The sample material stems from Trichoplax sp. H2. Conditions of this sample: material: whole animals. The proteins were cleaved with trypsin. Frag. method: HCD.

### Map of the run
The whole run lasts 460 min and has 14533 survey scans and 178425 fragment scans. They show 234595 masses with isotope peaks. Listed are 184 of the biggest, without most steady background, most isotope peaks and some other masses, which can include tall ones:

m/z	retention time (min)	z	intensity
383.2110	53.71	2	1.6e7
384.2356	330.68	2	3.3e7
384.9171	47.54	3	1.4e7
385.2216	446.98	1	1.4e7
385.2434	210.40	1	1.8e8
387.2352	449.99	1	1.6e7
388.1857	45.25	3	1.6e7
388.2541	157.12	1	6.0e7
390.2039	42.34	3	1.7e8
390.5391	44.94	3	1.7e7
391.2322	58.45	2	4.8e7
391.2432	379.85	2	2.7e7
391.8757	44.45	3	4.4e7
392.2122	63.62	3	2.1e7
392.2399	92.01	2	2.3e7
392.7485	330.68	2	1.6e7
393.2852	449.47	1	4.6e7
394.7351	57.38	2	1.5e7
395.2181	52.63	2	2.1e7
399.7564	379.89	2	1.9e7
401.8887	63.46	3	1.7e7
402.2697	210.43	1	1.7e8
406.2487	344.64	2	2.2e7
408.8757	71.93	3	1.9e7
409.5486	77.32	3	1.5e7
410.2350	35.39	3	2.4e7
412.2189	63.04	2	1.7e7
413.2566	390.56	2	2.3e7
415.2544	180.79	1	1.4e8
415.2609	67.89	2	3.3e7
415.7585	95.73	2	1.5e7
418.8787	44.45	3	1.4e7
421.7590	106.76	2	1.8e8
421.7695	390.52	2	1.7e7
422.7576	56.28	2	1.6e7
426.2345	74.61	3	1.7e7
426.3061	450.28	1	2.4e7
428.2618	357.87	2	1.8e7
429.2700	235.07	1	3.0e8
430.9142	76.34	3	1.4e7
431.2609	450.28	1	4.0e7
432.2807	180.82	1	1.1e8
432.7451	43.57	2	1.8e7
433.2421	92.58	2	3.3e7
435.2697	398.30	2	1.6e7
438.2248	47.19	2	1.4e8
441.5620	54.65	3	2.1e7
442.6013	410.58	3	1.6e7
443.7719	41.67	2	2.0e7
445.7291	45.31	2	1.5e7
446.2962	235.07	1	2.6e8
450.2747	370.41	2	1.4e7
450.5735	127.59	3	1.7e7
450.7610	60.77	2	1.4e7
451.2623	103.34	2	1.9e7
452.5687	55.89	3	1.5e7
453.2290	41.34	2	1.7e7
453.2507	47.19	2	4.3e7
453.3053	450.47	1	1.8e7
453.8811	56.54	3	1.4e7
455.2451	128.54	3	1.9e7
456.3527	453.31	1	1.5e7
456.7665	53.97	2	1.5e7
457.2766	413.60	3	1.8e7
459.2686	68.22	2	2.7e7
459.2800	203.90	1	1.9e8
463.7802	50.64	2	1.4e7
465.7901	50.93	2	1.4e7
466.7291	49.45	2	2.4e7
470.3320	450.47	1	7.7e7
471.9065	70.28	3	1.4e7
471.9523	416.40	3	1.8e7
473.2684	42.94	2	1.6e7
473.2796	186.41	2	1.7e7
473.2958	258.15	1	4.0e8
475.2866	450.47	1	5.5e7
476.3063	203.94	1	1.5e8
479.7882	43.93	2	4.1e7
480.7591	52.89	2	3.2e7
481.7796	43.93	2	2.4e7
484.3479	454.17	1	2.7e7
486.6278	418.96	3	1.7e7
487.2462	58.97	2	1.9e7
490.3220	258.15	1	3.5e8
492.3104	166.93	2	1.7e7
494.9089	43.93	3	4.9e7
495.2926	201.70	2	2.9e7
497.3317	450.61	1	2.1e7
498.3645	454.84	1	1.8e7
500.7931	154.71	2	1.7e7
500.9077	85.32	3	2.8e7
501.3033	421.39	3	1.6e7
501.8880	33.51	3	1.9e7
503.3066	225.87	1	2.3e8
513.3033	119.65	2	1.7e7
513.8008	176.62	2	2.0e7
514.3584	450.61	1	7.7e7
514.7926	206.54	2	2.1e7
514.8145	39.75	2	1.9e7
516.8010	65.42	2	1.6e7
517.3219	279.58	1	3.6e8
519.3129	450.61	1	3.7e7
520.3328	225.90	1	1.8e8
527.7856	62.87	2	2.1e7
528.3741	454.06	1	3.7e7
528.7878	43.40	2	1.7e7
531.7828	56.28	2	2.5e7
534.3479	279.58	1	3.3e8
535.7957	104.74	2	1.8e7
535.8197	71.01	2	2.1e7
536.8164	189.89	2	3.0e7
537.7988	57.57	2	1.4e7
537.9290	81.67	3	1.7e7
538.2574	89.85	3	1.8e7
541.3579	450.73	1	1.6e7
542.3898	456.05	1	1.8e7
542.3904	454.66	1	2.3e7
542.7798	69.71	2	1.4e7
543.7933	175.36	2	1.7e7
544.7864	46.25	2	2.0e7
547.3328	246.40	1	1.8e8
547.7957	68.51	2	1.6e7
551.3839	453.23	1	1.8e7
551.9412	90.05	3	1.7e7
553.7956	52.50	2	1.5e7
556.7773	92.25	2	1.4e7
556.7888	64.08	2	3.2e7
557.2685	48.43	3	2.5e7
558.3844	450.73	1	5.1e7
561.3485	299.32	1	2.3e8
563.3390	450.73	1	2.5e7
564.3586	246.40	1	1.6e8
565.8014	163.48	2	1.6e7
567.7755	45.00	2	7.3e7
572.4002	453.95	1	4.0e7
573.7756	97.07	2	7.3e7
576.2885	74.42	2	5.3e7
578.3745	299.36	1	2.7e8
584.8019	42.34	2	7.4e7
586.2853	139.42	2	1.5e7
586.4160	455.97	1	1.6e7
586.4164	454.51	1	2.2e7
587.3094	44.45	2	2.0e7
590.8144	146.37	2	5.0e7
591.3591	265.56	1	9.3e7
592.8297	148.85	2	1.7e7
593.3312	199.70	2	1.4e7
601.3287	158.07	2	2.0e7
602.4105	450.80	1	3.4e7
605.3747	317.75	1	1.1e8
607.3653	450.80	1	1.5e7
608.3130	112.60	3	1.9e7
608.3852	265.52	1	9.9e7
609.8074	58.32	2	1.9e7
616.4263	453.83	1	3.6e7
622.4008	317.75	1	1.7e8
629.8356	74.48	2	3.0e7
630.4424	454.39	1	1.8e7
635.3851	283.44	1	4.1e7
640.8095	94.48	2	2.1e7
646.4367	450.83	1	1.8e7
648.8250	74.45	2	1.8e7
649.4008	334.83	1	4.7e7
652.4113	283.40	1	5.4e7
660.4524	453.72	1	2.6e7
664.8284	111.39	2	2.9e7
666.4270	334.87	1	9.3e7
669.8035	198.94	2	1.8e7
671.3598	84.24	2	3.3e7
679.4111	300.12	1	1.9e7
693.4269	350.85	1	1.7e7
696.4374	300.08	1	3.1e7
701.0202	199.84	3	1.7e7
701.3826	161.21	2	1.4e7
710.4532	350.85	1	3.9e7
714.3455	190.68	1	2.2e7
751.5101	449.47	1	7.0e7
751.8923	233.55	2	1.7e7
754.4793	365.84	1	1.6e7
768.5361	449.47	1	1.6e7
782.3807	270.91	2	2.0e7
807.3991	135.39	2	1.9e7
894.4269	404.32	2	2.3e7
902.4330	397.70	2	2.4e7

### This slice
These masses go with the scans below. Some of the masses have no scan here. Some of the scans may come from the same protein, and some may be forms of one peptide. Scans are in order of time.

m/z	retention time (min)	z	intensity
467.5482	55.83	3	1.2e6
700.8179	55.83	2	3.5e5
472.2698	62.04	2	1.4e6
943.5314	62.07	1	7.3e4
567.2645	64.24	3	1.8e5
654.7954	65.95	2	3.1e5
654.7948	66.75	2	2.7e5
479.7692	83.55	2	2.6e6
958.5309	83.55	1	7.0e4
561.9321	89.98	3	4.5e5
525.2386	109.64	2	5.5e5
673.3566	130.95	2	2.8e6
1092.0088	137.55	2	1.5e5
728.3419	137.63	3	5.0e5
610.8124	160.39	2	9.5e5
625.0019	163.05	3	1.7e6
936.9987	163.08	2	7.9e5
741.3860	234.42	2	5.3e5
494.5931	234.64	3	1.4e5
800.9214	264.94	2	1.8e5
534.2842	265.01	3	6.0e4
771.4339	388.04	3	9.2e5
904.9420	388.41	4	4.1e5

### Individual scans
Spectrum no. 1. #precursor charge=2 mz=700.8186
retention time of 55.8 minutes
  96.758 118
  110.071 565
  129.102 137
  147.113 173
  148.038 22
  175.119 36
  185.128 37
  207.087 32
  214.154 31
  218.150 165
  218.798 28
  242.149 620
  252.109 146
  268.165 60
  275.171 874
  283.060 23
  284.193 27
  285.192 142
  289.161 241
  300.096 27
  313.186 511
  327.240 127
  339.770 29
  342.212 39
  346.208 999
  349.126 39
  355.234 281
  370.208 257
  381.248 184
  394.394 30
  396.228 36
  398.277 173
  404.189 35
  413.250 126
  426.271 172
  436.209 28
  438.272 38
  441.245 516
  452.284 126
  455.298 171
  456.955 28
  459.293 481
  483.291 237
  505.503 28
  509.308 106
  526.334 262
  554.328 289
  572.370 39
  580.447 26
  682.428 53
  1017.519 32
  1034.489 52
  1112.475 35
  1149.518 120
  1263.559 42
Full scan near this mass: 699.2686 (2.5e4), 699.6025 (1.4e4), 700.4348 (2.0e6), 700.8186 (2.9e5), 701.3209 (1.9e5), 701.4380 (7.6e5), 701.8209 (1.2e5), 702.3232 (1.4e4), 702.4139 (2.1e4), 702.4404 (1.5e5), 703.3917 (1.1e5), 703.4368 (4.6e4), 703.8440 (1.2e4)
Interpretation: HNDQNLQFDNR
Probability correct: 0.90
Next best: none found
From: Uncharacterized protein (TRIADDRAFT_62006, B3SCK6, Trichoplax adhaerens)
Peak labels: 175.119 -> y1; 289.161 -> y2; 404.189 -> y3; 1034.489 -> y8; 1149.518 -> y9; 1263.559 -> y10; 252.109 -> b2; 1112.475 -> b9; 349.126 -> b3-H2O; 110.071 -> H immonium

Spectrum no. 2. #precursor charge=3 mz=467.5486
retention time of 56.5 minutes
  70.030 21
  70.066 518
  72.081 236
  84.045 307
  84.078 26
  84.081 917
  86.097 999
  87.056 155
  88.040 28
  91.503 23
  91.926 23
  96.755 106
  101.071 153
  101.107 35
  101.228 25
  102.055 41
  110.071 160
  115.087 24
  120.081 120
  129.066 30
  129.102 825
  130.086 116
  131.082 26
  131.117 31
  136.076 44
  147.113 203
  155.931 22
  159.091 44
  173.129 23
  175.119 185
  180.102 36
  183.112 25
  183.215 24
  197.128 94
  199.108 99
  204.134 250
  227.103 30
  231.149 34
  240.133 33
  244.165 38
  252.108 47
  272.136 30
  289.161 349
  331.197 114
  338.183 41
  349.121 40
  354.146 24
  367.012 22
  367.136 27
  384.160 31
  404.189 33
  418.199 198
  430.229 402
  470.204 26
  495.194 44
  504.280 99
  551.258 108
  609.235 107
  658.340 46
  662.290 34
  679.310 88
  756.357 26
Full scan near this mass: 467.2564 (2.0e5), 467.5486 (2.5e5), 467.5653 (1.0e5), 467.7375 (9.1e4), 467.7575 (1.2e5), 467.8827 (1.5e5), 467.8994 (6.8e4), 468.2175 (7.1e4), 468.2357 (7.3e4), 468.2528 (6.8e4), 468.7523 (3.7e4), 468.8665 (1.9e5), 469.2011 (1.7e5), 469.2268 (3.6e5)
Same neutral mass as scan 1, at another charge. The peaks in common include scan 1's b2, y1, y2 and y3.
Interpretation: HNDQNLQFDNR
Probability correct: 0.99
Next best: none found
From: Uncharacterized protein (TRIADDRAFT_62006, B3SCK6, Trichoplax adhaerens)
Peak labels: 175.119 -> y1; 289.161 -> y2; 404.189 -> y3; 551.258 -> y4; 679.310 -> y5; 252.108 -> b2; 367.136 -> b3; 495.194 -> b4; 609.235 -> b5; 272.136 -> y2-NH3; 662.290 -> y5-NH3; 349.121 -> b3-H2O; 84.045 -> Q-NH3 immonium; 86.097 -> L/I immonium; 87.056 -> N immonium; 88.040 -> D immonium; 101.071 -> Q immonium; 110.071 -> H immonium; 120.081 -> F immonium

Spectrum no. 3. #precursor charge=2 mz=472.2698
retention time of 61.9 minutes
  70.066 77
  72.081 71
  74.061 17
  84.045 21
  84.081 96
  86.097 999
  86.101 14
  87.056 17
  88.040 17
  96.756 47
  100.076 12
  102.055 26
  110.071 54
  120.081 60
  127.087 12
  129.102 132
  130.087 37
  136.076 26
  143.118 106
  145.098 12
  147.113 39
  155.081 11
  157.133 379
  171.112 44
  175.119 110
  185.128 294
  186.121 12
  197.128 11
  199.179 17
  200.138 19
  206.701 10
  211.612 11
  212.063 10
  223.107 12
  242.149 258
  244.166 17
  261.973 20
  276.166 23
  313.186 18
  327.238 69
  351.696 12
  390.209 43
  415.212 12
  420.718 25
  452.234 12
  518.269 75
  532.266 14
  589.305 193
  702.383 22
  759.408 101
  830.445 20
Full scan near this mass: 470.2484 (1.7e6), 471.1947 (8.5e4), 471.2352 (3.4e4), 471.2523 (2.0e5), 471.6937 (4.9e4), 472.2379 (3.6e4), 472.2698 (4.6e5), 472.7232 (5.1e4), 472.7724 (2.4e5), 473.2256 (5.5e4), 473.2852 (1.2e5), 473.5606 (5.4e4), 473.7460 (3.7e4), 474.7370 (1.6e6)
Interpretation: LAGLAQNTR
Probability correct: 0.99
Next best: none found
From: Uncharacterized protein (TRIADDRAFT_62006, B3SCK6, Trichoplax adhaerens)
Peak labels: 175.119 -> y1; 276.166 -> y2; 390.209 -> y3; 518.269 -> y4; 589.305 -> y5; 702.383 -> y6; 351.696 -> y6 2+; 759.408 -> y7; 830.445 -> y8; 185.128 -> b2; 242.149 -> b3; 157.133 -> a2; 143.118 -> int. GL-CO; 171.112 -> int. GL; 313.186 -> int. LAQ; 74.061 -> T immonium; 84.045 -> Q-NH3 immonium; 86.097 -> L/I immonium; 87.056 -> N immonium

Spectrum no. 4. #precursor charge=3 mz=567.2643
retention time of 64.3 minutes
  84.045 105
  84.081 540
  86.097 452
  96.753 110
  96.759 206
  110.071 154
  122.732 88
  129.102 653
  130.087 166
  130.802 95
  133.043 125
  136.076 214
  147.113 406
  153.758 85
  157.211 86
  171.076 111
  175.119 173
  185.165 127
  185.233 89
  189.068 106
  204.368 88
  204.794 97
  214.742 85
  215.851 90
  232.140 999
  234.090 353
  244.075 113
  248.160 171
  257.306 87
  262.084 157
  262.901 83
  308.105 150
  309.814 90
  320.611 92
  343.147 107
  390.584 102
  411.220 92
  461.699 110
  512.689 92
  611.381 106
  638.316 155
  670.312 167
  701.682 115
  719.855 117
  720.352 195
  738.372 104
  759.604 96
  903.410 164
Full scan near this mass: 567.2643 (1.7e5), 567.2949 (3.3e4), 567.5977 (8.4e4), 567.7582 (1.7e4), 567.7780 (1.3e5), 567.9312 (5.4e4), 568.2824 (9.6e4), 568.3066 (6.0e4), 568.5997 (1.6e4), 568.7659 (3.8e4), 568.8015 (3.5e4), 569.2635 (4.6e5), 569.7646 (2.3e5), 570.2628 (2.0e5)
Interpretation: C[+57.0215]TVTGGPRPDM[+15.9949]TYTK
Probability correct: 0.90
Next best: none found
From: Uncharacterized protein (TRIADDRAFT_62006, B3SCK6, Trichoplax adhaerens)
Peak labels: 147.113 -> y1; 248.160 -> y2; 411.220 -> y3; 670.312 -> y12 2+; 719.855 -> y13 2+; 262.084 -> b2; 129.102 -> y1-H2O; 130.087 -> y1-NH3; 638.316 -> y12-CH4SO 2+; 244.075 -> b2-H2O; 343.147 -> b3-H2O; 133.043 -> a1; 234.090 -> a2; 84.081 -> K-NH3 immonium; 136.076 -> Y immonium; 720.352 -> y13 2+ M+1

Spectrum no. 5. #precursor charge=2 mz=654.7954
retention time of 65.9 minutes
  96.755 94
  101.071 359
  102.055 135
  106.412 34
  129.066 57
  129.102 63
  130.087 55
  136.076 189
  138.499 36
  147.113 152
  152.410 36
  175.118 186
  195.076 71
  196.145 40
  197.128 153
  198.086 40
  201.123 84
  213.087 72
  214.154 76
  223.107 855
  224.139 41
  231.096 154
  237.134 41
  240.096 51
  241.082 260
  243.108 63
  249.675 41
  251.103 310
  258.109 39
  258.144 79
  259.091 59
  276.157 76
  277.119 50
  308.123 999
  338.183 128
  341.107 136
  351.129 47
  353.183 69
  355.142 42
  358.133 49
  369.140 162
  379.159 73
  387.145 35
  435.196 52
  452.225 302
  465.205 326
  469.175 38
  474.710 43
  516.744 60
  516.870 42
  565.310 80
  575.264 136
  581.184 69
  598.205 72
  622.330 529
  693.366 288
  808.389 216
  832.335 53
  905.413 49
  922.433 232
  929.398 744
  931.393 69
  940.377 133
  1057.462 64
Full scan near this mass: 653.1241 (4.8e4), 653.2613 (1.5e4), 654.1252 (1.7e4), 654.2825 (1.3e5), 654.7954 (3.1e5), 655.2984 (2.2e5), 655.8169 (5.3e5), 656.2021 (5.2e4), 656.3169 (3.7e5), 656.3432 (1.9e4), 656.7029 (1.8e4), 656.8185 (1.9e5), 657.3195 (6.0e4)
Interpretation: EEQNDAGINYR
Probability correct: 0.99
Next best: none found
From: Uncharacterized protein (TRIADDRAFT_62006, B3SCK6, Trichoplax adhaerens)
Peak labels: 175.118 -> y1; 338.183 -> y2; 452.225 -> y3; 565.310 -> y4; 622.330 -> y5; 693.366 -> y6; 808.389 -> y7; 922.433 -> y8; 259.091 -> b2; 387.145 -> b3; 435.196 -> y3-NH3; 905.413 -> y8-NH3; 516.744 -> y9-H2O 2+; 241.082 -> b2-H2O; 369.140 -> b3-H2O; 598.205 -> b5-H2O; 102.055 -> a1; 231.096 -> a2; 358.133 -> int. QND; 101.071 -> Q immonium; 136.076 -> Y immonium

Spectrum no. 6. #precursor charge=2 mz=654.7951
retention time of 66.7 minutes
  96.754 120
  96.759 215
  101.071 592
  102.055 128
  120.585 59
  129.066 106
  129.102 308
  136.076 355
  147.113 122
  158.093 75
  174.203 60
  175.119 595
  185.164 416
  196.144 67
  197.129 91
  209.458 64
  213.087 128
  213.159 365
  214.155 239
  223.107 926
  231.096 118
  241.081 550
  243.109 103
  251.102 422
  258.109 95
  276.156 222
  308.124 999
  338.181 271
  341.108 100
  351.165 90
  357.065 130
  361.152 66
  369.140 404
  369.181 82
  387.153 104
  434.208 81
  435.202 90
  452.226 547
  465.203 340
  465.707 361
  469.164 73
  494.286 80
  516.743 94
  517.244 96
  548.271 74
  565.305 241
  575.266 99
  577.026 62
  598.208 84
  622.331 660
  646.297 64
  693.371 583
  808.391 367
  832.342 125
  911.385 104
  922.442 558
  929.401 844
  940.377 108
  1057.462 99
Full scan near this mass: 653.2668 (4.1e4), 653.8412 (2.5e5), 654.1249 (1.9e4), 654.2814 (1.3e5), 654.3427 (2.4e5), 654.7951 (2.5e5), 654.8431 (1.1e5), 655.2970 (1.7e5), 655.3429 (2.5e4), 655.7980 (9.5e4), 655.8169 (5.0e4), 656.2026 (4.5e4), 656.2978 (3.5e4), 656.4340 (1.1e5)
The same precursor as scan 5. Shared peaks include scan 5's y1, y2, y3, y4, y5, y6, y7 and y8.
Interpretation: EEQNDAGINYR
Probability correct: 0.99
Next best: none found
From: Uncharacterized protein (TRIADDRAFT_62006, B3SCK6, Trichoplax adhaerens)
Peak labels: 175.119 -> y1; 338.181 -> y2; 452.226 -> y3; 565.305 -> y4; 622.331 -> y5; 693.371 -> y6; 808.391 -> y7; 922.442 -> y8; 387.153 -> b3; 158.093 -> y1-NH3; 435.202 -> y3-NH3; 516.743 -> y9-H2O 2+; 517.244 -> y9-NH3 2+; 241.081 -> b2-H2O; 369.140 -> b3-H2O; 598.208 -> b5-H2O; 102.055 -> a1; 231.096 -> a2; 129.066 -> int. AG; 243.109 -> int. QN; 258.109 -> int. EQ; 101.071 -> Q immonium; 136.076 -> Y immonium

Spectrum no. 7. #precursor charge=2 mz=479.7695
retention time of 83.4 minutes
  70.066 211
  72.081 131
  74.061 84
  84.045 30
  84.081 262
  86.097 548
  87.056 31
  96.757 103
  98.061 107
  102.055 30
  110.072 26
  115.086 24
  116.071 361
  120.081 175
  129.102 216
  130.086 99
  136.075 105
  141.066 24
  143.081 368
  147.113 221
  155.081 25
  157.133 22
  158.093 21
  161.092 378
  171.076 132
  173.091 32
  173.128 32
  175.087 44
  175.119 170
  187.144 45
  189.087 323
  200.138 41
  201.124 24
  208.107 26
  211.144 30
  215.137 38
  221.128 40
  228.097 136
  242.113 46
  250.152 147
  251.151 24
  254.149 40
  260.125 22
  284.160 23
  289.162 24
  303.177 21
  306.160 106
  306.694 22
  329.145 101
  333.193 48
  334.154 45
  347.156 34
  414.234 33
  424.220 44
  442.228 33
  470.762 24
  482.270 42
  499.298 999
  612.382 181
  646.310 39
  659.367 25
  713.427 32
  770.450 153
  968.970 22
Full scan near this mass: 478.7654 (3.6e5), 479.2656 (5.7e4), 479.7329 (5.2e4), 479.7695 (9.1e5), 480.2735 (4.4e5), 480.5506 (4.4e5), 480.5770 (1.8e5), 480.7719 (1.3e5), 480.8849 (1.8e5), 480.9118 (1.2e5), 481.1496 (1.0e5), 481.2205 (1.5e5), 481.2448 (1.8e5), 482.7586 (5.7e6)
Interpretation: STGTLPINR
Probability correct: 0.99
Next best: none found
From: Uncharacterized protein (TRIADDRAFT_62006, B3SCK6, Trichoplax adhaerens)
Peak labels: 175.119 -> y1; 289.162 -> y2; 499.298 -> y4; 250.152 -> y4 2+; 612.382 -> y5; 306.694 -> y5 2+; 713.427 -> y6; 770.450 -> y7; 189.087 -> b2; 347.156 -> b4; 158.093 -> y1-NH3; 482.270 -> y4-NH3; 171.076 -> b2-H2O; 228.097 -> b3-H2O; 329.145 -> b4-H2O; 442.228 -> b5-H2O; 161.092 -> a2; 470.762 -> p-H2O 2+; 187.144 -> int. TL-CO; 211.144 -> int. LP; 215.137 -> int. TL; 242.113 -> int. TGT-H2O; 260.125 -> int. TGT; 70.066 -> P immonium; 74.061 -> T immonium; 86.097 -> L/I immonium; 87.056 -> N immonium

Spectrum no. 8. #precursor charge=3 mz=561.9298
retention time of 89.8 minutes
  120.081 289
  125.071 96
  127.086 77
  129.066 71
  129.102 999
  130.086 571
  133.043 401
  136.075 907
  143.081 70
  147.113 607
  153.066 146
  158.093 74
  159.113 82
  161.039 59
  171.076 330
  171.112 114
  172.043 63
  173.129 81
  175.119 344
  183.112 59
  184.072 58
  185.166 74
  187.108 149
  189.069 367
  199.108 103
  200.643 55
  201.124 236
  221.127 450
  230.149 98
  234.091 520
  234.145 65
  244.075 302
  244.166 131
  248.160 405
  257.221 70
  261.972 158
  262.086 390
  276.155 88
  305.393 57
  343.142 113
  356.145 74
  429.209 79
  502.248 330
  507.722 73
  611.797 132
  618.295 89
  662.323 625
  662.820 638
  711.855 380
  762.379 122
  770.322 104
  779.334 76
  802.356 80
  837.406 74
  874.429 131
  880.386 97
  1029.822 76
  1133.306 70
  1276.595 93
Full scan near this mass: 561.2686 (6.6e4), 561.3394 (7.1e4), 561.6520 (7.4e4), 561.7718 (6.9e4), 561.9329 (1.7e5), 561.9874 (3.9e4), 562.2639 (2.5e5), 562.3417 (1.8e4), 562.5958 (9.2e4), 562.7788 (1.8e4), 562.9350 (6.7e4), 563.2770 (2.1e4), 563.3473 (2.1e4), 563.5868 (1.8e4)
Against scan 4, the neutral mass is about 16.00 Da lighter. Recurring here: scan 4's b2, y1 and y2. Moved by the same mass, divided by the ion's charge: scan 4's y12 2+ to 662.323, y13 2+ to 711.855.
Interpretation: C[+57.0215]TVTGGPRPDMTYTK
Probability correct: 0.90
Next best: none found
From: Uncharacterized protein (TRIADDRAFT_62006, B3SCK6, Trichoplax adhaerens)
Peak labels: 147.113 -> y1; 248.160 -> y2; 611.797 -> y11 2+; 662.323 -> y12 2+; 711.855 -> y13 2+; 762.379 -> y14 2+; 262.086 -> b2; 129.102 -> y1-H2O; 130.086 -> y1-NH3; 230.149 -> y2-H2O; 244.075 -> b2-H2O; 343.142 -> b3-H2O; 133.043 -> a1; 234.091 -> a2; 173.129 -> int. TV-CO; 183.112 -> int. TV-H2O; 201.124 -> int. TV; 136.075 -> Y immonium; 662.820 -> y12 2+ M+1

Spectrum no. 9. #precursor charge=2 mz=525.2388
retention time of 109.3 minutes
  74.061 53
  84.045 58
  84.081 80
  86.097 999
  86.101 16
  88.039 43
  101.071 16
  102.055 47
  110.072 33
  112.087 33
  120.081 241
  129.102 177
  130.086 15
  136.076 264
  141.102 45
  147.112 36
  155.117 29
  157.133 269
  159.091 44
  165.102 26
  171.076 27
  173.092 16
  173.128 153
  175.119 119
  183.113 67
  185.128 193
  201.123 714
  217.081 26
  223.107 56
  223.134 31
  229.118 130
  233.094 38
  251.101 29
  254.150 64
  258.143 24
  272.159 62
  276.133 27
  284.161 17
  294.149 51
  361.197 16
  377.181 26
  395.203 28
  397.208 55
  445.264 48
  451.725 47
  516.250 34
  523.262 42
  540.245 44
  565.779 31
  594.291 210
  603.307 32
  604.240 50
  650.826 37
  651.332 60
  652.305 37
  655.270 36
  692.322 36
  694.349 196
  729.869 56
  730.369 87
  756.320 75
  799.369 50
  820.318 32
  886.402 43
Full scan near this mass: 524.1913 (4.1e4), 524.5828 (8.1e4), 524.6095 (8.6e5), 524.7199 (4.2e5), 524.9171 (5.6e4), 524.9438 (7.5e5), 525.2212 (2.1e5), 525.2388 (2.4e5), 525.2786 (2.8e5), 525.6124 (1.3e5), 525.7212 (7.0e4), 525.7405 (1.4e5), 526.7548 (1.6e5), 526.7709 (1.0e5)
Interpretation: YSFEQYGR
Probability correct: 0.99
Next best: none found
From: Uncharacterized protein (TRIADDRAFT_62006, B3SCK6, Trichoplax adhaerens)
Peak labels: 175.119 -> y1; 395.203 -> y3; 523.262 -> y4; 652.305 -> y5; 799.369 -> y6; 886.402 -> y7; 251.101 -> b2; 655.270 -> b5; 233.094 -> b2-H2O; 223.107 -> a2; 84.045 -> E-H2O immonium; 101.071 -> Q immonium; 102.055 -> E immonium; 112.087 -> R-NH3 immonium; 120.081 -> F immonium; 136.076 -> Y immonium

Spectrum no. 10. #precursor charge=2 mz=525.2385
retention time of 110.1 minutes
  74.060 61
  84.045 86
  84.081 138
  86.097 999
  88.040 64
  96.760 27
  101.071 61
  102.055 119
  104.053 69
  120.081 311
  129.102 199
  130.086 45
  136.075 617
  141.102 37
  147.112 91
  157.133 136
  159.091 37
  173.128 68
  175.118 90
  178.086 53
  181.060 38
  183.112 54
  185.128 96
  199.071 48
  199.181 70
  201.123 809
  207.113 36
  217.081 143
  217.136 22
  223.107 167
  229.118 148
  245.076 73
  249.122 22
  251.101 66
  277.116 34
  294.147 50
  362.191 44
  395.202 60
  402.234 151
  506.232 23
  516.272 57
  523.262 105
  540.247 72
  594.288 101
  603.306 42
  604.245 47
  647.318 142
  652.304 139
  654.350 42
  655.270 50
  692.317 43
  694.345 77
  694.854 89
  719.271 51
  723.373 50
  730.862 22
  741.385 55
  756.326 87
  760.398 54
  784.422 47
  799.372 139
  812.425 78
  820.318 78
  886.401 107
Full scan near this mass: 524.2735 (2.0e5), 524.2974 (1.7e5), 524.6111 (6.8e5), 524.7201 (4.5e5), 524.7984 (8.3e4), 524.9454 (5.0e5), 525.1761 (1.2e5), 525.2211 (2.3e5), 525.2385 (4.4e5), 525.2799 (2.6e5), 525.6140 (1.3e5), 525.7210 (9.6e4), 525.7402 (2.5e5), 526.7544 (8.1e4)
The same precursor as scan 9. Recurring here: scan 9's b2, b5, y1, y3, y4, y5, y6 and y7.
Interpretation: YSFEQYGR
Probability correct: 0.99
Next best: none found
From: Uncharacterized protein (TRIADDRAFT_62006, B3SCK6, Trichoplax adhaerens)
Peak labels: 175.118 -> y1; 395.202 -> y3; 523.262 -> y4; 652.304 -> y5; 799.372 -> y6; 886.401 -> y7; 251.101 -> b2; 655.270 -> b5; 506.232 -> y4-NH3; 223.107 -> a2; 84.045 -> E-H2O immonium; 101.071 -> Q immonium; 102.055 -> E immonium; 120.081 -> F immonium; 136.075 -> Y immonium
Likely also present: RPISAESAIMNPASK (3+, m/z 524.61): 147.112 -> y1; 402.234 -> y4; 647.318 -> y6; 654.350 -> b6; 741.385 -> b7; 760.398 -> y7; 812.425 -> b8

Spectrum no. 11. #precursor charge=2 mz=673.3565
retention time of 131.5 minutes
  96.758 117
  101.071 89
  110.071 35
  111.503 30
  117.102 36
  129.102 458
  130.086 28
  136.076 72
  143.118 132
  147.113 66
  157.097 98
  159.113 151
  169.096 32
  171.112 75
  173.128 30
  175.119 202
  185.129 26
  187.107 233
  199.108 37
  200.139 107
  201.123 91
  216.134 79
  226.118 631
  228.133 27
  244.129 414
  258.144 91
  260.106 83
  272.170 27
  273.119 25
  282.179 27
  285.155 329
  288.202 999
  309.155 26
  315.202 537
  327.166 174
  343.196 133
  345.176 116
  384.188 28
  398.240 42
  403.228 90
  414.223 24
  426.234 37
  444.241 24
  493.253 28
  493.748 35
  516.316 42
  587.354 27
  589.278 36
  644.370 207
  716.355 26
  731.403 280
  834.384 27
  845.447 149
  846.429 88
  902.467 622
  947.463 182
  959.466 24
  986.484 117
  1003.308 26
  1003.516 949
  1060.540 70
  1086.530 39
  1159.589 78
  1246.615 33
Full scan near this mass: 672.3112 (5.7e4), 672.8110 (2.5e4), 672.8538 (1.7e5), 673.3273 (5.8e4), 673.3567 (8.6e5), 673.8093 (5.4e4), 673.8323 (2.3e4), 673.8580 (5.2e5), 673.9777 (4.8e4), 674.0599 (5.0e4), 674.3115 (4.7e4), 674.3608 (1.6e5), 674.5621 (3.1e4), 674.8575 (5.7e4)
Interpretation: VSGVTGNSGALDIR
Probability correct: 0.99
Next best: none found
From: Uncharacterized protein (TRIADDRAFT_62006, B3SCK6, Trichoplax adhaerens)
Peak labels: 175.119 -> y1; 288.202 -> y2; 403.228 -> y3; 516.316 -> y4; 587.354 -> y5; 644.370 -> y6; 731.403 -> y7; 845.447 -> y8; 902.467 -> y9; 1003.516 -> y10; 187.107 -> b2; 244.129 -> b3; 343.196 -> b4; 444.241 -> b5; 414.223 -> y8-H2O 2+; 986.484 -> y10-NH3; 493.253 -> y10-H2O 2+; 493.748 -> y10-NH3 2+; 169.096 -> b2-H2O; 226.118 -> b3-H2O; 426.234 -> b5-H2O; 159.113 -> a2; 216.134 -> a3; 315.202 -> a4; 129.102 -> int. GV-CO; 157.097 -> int. GV; 173.128 -> int. VT-CO; 185.129 -> int. AL; 201.123 -> int. VT; 258.144 -> int. GVT; 273.119 -> int. TGN; 345.176 -> int. SGVT

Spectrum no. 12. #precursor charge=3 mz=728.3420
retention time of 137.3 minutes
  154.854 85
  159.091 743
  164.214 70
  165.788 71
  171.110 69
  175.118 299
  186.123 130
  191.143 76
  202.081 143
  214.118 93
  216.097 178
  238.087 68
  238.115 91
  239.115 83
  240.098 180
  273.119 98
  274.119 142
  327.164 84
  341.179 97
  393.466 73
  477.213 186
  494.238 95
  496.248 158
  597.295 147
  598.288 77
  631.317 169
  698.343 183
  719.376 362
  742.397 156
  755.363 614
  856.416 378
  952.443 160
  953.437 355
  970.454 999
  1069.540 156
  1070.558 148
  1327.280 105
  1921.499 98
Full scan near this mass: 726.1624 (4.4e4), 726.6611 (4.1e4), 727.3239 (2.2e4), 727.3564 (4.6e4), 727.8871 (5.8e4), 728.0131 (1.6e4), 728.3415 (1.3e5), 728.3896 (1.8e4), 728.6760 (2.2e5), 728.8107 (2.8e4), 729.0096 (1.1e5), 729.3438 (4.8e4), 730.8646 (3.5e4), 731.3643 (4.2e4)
Interpretation: QQGPTQSWSNVNTGTTGTYR
Probability correct: 0.90
Next best: none found
From: Uncharacterized protein (TRIADDRAFT_62006, B3SCK6, Trichoplax adhaerens)
Peak labels: 175.118 -> y1; 496.248 -> y4; 597.295 -> y5; 698.343 -> y6; 755.363 -> y7; 856.416 -> y8; 970.454 -> y9; 952.443 -> y9-H2O; 953.437 -> y9-NH3; 477.213 -> y9-NH3 2+; 239.115 -> b2-H2O; 240.098 -> b2-NH3; 494.238 -> b5-H2O; 186.123 -> int. NV-CO; 202.081 -> int. SN; 214.118 -> int. NV; 216.097 -> int. QS; 273.119 -> int. NTG; 274.119 -> int. SW; 327.164 -> int. PTQ; 159.091 -> W immonium

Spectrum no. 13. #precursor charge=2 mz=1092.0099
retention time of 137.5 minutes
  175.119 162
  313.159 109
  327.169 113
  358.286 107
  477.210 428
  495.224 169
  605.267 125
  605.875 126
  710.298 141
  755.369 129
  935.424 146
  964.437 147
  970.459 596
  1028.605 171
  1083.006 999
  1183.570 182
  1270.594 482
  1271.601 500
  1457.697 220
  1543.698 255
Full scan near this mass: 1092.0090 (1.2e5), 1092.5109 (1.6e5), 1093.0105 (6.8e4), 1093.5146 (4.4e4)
Same neutral mass as scan 12, at another charge and at about the same time. Shared peaks include that scan's y1, y7 and y9.
Interpretation: QQGPTQSWSNVNTGTTGTYR
Probability correct: 0.90
Next best: none found
From: Uncharacterized protein (TRIADDRAFT_62006, B3SCK6, Trichoplax adhaerens)
Peak labels: 175.119 -> y1; 755.369 -> y7; 970.459 -> y9; 1183.570 -> y11; 1270.594 -> y12; 1543.698 -> y14; 935.424 -> y17 2+; 495.224 -> b5-NH3; 710.298 -> b7-NH3; 1083.006 -> p-H2O 2+; 1271.601 -> y12 M+1

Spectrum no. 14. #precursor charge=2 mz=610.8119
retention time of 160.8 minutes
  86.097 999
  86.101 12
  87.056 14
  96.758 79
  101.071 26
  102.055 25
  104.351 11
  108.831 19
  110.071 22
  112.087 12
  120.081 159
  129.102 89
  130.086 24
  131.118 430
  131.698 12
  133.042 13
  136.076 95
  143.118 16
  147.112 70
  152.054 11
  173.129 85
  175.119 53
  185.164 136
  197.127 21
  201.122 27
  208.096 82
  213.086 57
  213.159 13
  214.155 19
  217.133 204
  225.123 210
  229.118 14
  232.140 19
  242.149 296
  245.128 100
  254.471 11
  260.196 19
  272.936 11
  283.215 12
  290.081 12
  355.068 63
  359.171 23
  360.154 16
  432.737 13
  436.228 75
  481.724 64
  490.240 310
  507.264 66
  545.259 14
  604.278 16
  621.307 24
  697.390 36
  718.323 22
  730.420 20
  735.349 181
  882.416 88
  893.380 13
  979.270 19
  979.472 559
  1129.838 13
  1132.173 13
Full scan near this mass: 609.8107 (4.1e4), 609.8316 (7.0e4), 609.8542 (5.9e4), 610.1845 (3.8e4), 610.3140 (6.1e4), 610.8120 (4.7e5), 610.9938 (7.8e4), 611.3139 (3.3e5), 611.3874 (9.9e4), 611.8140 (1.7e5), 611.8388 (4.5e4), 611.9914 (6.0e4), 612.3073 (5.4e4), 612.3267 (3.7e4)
Interpretation: LQPFNNAGFGR
Probability correct: 0.99
Next best: none found
From: Uncharacterized protein (TRIADDRAFT_62006, B3SCK6, Trichoplax adhaerens)
Peak labels: 175.119 -> y1; 232.140 -> y2; 436.228 -> y4; 507.264 -> y5; 621.307 -> y6; 735.349 -> y7; 882.416 -> y8; 979.472 -> y9; 490.240 -> y9 2+; 242.149 -> b2; 604.278 -> y6-NH3; 718.323 -> y7-NH3; 481.724 -> y9-NH3 2+; 225.123 -> b2-NH3; 214.155 -> a2; 217.133 -> int. PF-CO; 245.128 -> int. PF; 359.171 -> int. PFN; 86.097 -> L/I immonium; 87.056 -> N immonium; 101.071 -> Q immonium; 112.087 -> R-NH3 immonium; 120.081 -> F immonium

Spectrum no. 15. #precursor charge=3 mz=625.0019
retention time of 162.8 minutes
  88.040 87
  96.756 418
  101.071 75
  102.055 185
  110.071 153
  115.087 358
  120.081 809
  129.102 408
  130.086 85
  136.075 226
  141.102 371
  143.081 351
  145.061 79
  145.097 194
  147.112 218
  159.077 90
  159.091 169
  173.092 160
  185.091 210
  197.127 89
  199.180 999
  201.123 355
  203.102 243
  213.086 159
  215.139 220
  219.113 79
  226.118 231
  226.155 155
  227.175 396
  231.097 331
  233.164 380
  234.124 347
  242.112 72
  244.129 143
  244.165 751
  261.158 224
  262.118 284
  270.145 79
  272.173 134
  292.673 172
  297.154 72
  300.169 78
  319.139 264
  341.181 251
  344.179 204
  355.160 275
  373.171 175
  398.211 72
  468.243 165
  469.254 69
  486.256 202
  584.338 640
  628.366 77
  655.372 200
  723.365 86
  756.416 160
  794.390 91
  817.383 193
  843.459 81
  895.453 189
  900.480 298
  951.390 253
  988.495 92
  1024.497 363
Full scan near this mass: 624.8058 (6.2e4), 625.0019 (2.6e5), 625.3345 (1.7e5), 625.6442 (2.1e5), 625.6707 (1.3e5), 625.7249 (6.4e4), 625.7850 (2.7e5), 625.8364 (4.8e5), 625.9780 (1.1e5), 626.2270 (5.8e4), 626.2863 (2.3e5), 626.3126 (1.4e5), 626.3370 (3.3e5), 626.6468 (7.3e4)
Interpretation: AATEIITATTGSTAPTAAPK
Probability correct: 0.99
Next best: none found
From: Uncharacterized protein (TRIADDRAFT_62006, B3SCK6, Trichoplax adhaerens)
Peak labels: 147.112 -> y1; 244.165 -> y2; 584.338 -> y6; 292.673 -> y6 2+; 655.372 -> y7; 756.416 -> y8; 843.459 -> y9; 900.480 -> y10; 143.081 -> b2; 244.129 -> b3; 373.171 -> b4; 486.256 -> b5; 129.102 -> y1-H2O; 130.086 -> y1-NH3; 226.155 -> y2-H2O; 226.118 -> b3-H2O; 355.160 -> b4-H2O; 468.243 -> b5-H2O; 115.087 -> a2; 270.145 -> int. TAP; 341.181 -> int. APTA; 344.179 -> int. TEI; 102.055 -> E immonium

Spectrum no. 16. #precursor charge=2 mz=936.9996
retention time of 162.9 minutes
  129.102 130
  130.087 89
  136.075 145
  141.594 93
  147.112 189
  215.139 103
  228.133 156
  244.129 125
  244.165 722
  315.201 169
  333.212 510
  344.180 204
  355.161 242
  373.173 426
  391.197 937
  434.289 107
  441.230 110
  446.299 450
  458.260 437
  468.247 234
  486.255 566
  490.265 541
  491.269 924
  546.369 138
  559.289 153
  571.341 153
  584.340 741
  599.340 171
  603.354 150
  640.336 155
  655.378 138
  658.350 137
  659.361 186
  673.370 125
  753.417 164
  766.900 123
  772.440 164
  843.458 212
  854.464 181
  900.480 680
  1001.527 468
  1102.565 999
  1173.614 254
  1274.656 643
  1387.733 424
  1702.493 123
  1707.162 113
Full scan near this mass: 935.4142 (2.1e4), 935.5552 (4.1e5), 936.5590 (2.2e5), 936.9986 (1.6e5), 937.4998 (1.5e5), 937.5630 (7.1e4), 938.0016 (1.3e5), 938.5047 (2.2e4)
Same neutral mass as scan 15, at another charge and at about the same time. Shared peaks include that scan's b4, b5, y1, y2, y6, y7, y9 and y10.
Interpretation: AATEIITATTGSTAPTAAPK
Probability correct: 0.99
Next best: none found
From: Uncharacterized protein (TRIADDRAFT_62006, B3SCK6, Trichoplax adhaerens)
Peak labels: 147.112 -> y1; 244.165 -> y2; 315.201 -> y3; 584.340 -> y6; 655.378 -> y7; 843.458 -> y9; 900.480 -> y10; 1001.527 -> y11; 1102.565 -> y12; 1173.614 -> y13; 1274.656 -> y14; 1387.733 -> y15; 244.129 -> b3; 373.173 -> b4; 486.255 -> b5; 599.340 -> b6; 129.102 -> y1-H2O; 130.087 -> y1-NH3; 355.161 -> b4-H2O; 468.247 -> b5-H2O; 753.417 -> b8-H2O; 854.464 -> b9-H2O; 458.260 -> a5; 571.341 -> a6; 215.139 -> int. IT; 344.180 -> int. TEI

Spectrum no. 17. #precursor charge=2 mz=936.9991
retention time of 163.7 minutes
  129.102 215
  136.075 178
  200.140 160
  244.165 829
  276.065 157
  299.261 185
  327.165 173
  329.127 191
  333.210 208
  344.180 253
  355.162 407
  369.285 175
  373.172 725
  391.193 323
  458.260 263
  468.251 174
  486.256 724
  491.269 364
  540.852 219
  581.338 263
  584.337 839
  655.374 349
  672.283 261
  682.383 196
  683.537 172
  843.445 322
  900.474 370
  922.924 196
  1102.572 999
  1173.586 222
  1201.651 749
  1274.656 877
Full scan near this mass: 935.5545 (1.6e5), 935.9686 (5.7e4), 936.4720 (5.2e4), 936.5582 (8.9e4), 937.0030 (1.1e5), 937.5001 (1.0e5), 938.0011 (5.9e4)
The same neutral mass as scan 15, at another charge. Shared peaks include that scan's b4, b5, y2, y6, y7, y9 and y10.
Interpretation: AATEIITATTGSTAPTAAPK
Probability correct: 0.90
Next best: none found
From: Uncharacterized protein (TRIADDRAFT_62006, B3SCK6, Trichoplax adhaerens)
Peak labels: 244.165 -> y2; 584.337 -> y6; 655.374 -> y7; 843.445 -> y9; 900.474 -> y10; 1102.572 -> y12; 1274.656 -> y14; 373.172 -> b4; 486.256 -> b5; 129.102 -> y1-H2O; 355.162 -> b4-H2O; 468.251 -> b5-H2O; 682.383 -> b7-H2O; 458.260 -> a5; 344.180 -> int. TEI

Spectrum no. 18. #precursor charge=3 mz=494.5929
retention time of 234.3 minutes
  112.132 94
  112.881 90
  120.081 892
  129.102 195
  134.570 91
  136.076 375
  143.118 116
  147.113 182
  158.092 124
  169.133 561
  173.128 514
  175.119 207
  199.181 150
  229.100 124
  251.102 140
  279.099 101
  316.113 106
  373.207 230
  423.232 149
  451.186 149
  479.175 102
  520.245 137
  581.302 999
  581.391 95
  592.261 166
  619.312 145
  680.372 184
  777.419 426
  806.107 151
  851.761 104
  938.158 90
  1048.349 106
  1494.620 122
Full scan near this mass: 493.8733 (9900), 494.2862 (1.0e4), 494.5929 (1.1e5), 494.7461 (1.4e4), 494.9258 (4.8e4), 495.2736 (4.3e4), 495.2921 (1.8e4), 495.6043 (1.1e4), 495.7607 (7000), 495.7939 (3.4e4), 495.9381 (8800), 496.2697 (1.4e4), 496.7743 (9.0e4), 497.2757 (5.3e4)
Interpretation: IAEDYIPVSATFR
Probability correct: 0.99
Next best: none found
From: Uncharacterized protein (TRIADDRAFT_62006, B3SCK6, Trichoplax adhaerens)
Peak labels: 175.119 -> y1; 423.232 -> y3; 581.302 -> y5; 680.372 -> y6; 777.419 -> y7; 592.261 -> b5; 158.092 -> y1-NH3; 251.102 -> int. DY-CO; 279.099 -> int. DY; 316.113 -> int. AED; 479.175 -> int. AEDY; 120.081 -> F immonium; 136.076 -> Y immonium

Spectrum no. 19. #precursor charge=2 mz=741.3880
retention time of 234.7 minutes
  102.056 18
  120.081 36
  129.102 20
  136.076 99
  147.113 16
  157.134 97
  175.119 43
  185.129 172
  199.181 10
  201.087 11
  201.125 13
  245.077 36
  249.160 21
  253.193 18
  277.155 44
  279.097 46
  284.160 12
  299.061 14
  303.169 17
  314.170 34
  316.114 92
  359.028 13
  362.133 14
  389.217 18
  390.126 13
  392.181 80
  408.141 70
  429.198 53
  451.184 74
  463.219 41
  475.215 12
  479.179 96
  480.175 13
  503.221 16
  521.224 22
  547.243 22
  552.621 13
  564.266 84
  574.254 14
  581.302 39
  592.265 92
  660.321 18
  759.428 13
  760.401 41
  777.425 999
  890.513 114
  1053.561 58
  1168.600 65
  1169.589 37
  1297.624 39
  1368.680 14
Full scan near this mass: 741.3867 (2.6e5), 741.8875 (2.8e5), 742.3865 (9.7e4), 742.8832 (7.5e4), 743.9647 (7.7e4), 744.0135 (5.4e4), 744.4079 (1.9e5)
Same neutral mass as scan 18, at another charge and at about the same time. Shared peaks include that scan's b5, y1, y5 and y7.
Interpretation: IAEDYIPVSATFR
Probability correct: 0.99
Next best: none found
From: Uncharacterized protein (TRIADDRAFT_62006, B3SCK6, Trichoplax adhaerens)
Peak labels: 175.119 -> y1; 581.302 -> y5; 777.425 -> y7; 389.217 -> y7 2+; 890.513 -> y8; 1053.561 -> y9; 1168.600 -> y10; 1297.624 -> y11; 1368.680 -> y12; 185.129 -> b2; 314.170 -> b3; 429.198 -> b4; 592.265 -> b5; 760.401 -> y7-NH3; 574.254 -> b5-H2O; 157.134 -> a2; 564.266 -> a5; 201.087 -> int. AE; 245.077 -> int. ED; 249.160 -> int. YI-CO; 277.155 -> int. YI; 279.097 -> int. DY; 284.160 -> int. PVS; 316.114 -> int. AED; 392.181 -> int. DYI; 408.141 -> int. EDY; 479.179 -> int. AEDY; 521.224 -> int. EDYI; 102.056 -> E immonium; 120.081 -> F immonium; 136.076 -> Y immonium

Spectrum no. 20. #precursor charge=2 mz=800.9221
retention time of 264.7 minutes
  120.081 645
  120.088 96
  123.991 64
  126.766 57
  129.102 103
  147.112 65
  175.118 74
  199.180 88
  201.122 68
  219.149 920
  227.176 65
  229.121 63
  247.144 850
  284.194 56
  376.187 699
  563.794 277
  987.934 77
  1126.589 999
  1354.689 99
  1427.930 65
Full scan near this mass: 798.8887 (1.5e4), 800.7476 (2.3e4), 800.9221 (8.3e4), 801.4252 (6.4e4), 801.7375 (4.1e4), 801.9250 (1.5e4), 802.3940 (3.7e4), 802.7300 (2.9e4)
Interpretation: FVEVPYTQTTLFR
Probability correct: 0.90
Next best: none found
From: Uncharacterized protein (TRIADDRAFT_62006, B3SCK6, Trichoplax adhaerens)
Peak labels: 175.118 -> y1; 1126.589 -> y9; 563.794 -> y9 2+; 1354.689 -> y11; 247.144 -> b2; 376.187 -> b3; 219.149 -> a2; 120.081 -> F immonium

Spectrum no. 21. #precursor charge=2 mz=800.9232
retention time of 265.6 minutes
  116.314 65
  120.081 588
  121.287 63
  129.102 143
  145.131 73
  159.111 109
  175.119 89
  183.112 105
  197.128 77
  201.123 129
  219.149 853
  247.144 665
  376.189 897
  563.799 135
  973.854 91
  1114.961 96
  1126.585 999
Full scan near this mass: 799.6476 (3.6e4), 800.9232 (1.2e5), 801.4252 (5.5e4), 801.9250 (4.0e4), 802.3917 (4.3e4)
Same precursor as scan 20. Shared peaks include scan 20's b2, b3, y1, y9 and y9 2+.
Interpretation: FVEVPYTQTTLFR
Probability correct: 0.90
Next best: none found
From: Uncharacterized protein (TRIADDRAFT_62006, B3SCK6, Trichoplax adhaerens)
Peak labels: 175.119 -> y1; 1126.585 -> y9; 563.799 -> y9 2+; 247.144 -> b2; 376.189 -> b3; 219.149 -> a2; 197.128 -> int. VP; 120.081 -> F immonium

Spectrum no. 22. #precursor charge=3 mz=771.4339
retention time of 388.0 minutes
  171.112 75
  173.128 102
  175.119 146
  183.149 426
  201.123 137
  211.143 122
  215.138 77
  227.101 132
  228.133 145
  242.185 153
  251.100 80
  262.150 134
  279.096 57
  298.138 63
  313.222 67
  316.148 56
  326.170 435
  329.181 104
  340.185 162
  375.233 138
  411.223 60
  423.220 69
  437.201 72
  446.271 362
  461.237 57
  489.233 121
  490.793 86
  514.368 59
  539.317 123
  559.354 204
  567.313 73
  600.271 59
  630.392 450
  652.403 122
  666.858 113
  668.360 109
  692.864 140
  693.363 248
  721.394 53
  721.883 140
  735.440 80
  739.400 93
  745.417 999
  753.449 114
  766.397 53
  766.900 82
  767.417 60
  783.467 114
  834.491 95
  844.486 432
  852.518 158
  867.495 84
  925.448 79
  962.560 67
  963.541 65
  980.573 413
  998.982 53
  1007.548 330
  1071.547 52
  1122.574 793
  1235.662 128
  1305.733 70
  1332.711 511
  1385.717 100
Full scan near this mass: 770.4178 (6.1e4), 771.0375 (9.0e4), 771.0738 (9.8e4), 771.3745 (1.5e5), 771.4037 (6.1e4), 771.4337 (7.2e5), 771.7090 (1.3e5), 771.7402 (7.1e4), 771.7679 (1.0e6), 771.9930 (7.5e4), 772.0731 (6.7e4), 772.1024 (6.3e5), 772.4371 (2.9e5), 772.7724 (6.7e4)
Interpretation: LKAPEITVQPIDYVDALAISR
Probability correct: 0.99
Next best: none found
From: Uncharacterized protein (TRIADDRAFT_62006, B3SCK6, Trichoplax adhaerens)
Peak labels: 175.119 -> y1; 262.150 -> y2; 375.233 -> y3; 446.271 -> y4; 559.354 -> y5; 630.392 -> y6; 745.417 -> y7; 844.486 -> y8; 1007.548 -> y9; 1122.574 -> y10; 1235.662 -> y11; 1332.711 -> y12; 666.858 -> y12 2+; 242.185 -> b2; 313.222 -> b3; 539.317 -> b5; 652.403 -> b6; 753.449 -> b7; 852.518 -> b8; 980.573 -> b9; 490.793 -> b9 2+; 1305.733 -> b12; 721.883 -> y13-H2O 2+; 735.440 -> b7-H2O; 962.560 -> b9-H2O; 963.541 -> b9-NH3; 173.128 -> int. TV-CO; 183.149 -> int. PI-CO; 201.123 -> int. TV; 211.143 -> int. PI; 215.138 -> int. IT; 227.101 -> int. PE; 228.133 -> int. VQ; 251.100 -> int. DY-CO; 279.096 -> int. DY; 298.138 -> int. APE; 326.170 -> int. PID; 329.181 -> int. TVQ; 340.185 -> int. PEI; 411.223 -> int. APEI; 489.233 -> int. PIDY; 668.360 -> int. PEITVQ

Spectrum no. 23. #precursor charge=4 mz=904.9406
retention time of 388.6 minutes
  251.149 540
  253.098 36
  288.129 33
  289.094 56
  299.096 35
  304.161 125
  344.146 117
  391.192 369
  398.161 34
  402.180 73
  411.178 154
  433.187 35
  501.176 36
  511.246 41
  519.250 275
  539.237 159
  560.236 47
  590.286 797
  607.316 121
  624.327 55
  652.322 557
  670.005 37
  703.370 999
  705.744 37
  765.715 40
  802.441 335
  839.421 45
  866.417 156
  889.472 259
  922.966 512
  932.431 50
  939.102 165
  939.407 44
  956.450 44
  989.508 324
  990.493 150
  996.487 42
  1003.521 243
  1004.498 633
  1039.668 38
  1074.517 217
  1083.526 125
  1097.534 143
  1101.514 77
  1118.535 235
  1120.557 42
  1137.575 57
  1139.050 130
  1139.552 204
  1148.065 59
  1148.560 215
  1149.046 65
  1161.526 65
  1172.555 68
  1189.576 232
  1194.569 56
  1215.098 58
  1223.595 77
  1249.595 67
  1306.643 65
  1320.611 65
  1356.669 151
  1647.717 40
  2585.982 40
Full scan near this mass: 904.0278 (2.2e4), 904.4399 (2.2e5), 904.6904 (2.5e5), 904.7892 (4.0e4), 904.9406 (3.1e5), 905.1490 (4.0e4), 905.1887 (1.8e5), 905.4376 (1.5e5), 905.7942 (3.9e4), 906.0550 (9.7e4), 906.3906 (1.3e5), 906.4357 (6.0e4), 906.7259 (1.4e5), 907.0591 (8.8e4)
Interpretation: LHC[+57.0215]QIPSETSPRPDLIYWTMADNSVIAQSER with an M+2 precursor
Probability correct: 0.99
Next best: none found
From: Uncharacterized protein (TRIADDRAFT_62006, B3SCK6, Trichoplax adhaerens)
Peak labels: 304.161 -> y2; 391.192 -> y3; 519.250 -> y4; 590.286 -> y5; 703.370 -> y6; 802.441 -> y7; 889.472 -> y8; 1003.521 -> y9; 1118.535 -> y10; 1189.576 -> y11; 1320.611 -> y12; 251.149 -> b2; 411.178 -> b3; 539.237 -> b4; 652.322 -> b5; 866.417 -> b15 2+; 922.966 -> b16 2+; 1004.498 -> b17 2+; 670.005 -> b17 3+; 1097.534 -> b18 2+; 1148.065 -> b19 2+; 765.715 -> b19 3+; 1101.514 -> y10-NH3; 1172.555 -> y11-NH3; 1139.050 -> b19-H2O 2+; 1139.552 -> b19-NH3 2+; 511.246 -> a4; 624.327 -> a5; 289.094 -> int. C[+57.0215]Q; 402.180 -> int. C[+57.0215]QI; 1148.560 -> b19 2+ M+1

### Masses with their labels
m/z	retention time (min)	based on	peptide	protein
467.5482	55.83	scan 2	HNDQNLQFDNR	Uncharacterized protein (B3SCK6)
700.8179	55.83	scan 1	HNDQNLQFDNR	Uncharacterized protein (B3SCK6)
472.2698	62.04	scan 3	LAGLAQNTR	Uncharacterized protein (B3SCK6)
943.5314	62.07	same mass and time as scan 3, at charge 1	LAGLAQNTR	Uncharacterized protein (B3SCK6)
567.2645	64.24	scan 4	C[+57.0215]TVTGGPRPDM[+15.9949]TYTK	Uncharacterized protein (B3SCK6)
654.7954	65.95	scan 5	EEQNDAGINYR	Uncharacterized protein (B3SCK6)
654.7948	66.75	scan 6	EEQNDAGINYR	Uncharacterized protein (B3SCK6)
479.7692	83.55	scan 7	STGTLPINR	Uncharacterized protein (B3SCK6)
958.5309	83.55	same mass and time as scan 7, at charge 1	STGTLPINR	Uncharacterized protein (B3SCK6)
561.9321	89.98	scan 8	C[+57.0215]TVTGGPRPDMTYTK	Uncharacterized protein (B3SCK6)
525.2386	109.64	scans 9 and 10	YSFEQYGR	Uncharacterized protein (B3SCK6)
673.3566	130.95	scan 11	VSGVTGNSGALDIR	Uncharacterized protein (B3SCK6)
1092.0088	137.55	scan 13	QQGPTQSWSNVNTGTTGTYR	Uncharacterized protein (B3SCK6)
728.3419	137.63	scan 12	QQGPTQSWSNVNTGTTGTYR	Uncharacterized protein (B3SCK6)
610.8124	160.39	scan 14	LQPFNNAGFGR	Uncharacterized protein (B3SCK6)
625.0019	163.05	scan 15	AATEIITATTGSTAPTAAPK	Uncharacterized protein (B3SCK6)
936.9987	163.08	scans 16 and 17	AATEIITATTGSTAPTAAPK	Uncharacterized protein (B3SCK6)
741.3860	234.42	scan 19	IAEDYIPVSATFR	Uncharacterized protein (B3SCK6)
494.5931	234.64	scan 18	IAEDYIPVSATFR	Uncharacterized protein (B3SCK6)
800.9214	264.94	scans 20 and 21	FVEVPYTQTTLFR	Uncharacterized protein (B3SCK6)
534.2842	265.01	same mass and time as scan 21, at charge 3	FVEVPYTQTTLFR	Uncharacterized protein (B3SCK6)
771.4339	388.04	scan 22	LKAPEITVQPIDYVDALAISR	Uncharacterized protein (B3SCK6)
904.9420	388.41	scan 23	LHC[+57.0215]QIPSETSPRPDLIYWTMADNSVIAQSER with an M+2 precursor	Uncharacterized protein (B3SCK6)

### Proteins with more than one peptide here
- Scans 1, 2, 3, 4, 5, 6, 7, 8, 9, 10, 11, 12, 13, 14, 15, 16, 17, 18, 19, 20, 21, 22 and 23: 14 peptides of Uncharacterized protein (TRIADDRAFT_62006, B3SCK6, Trichoplax adhaerens). These scans cover residues 58-78, 102-112, 176-206, 306-322, 452-464, 472-486, 689-701, 748-761, 768-778, 783-811 and 816-846 of its 1318 residues.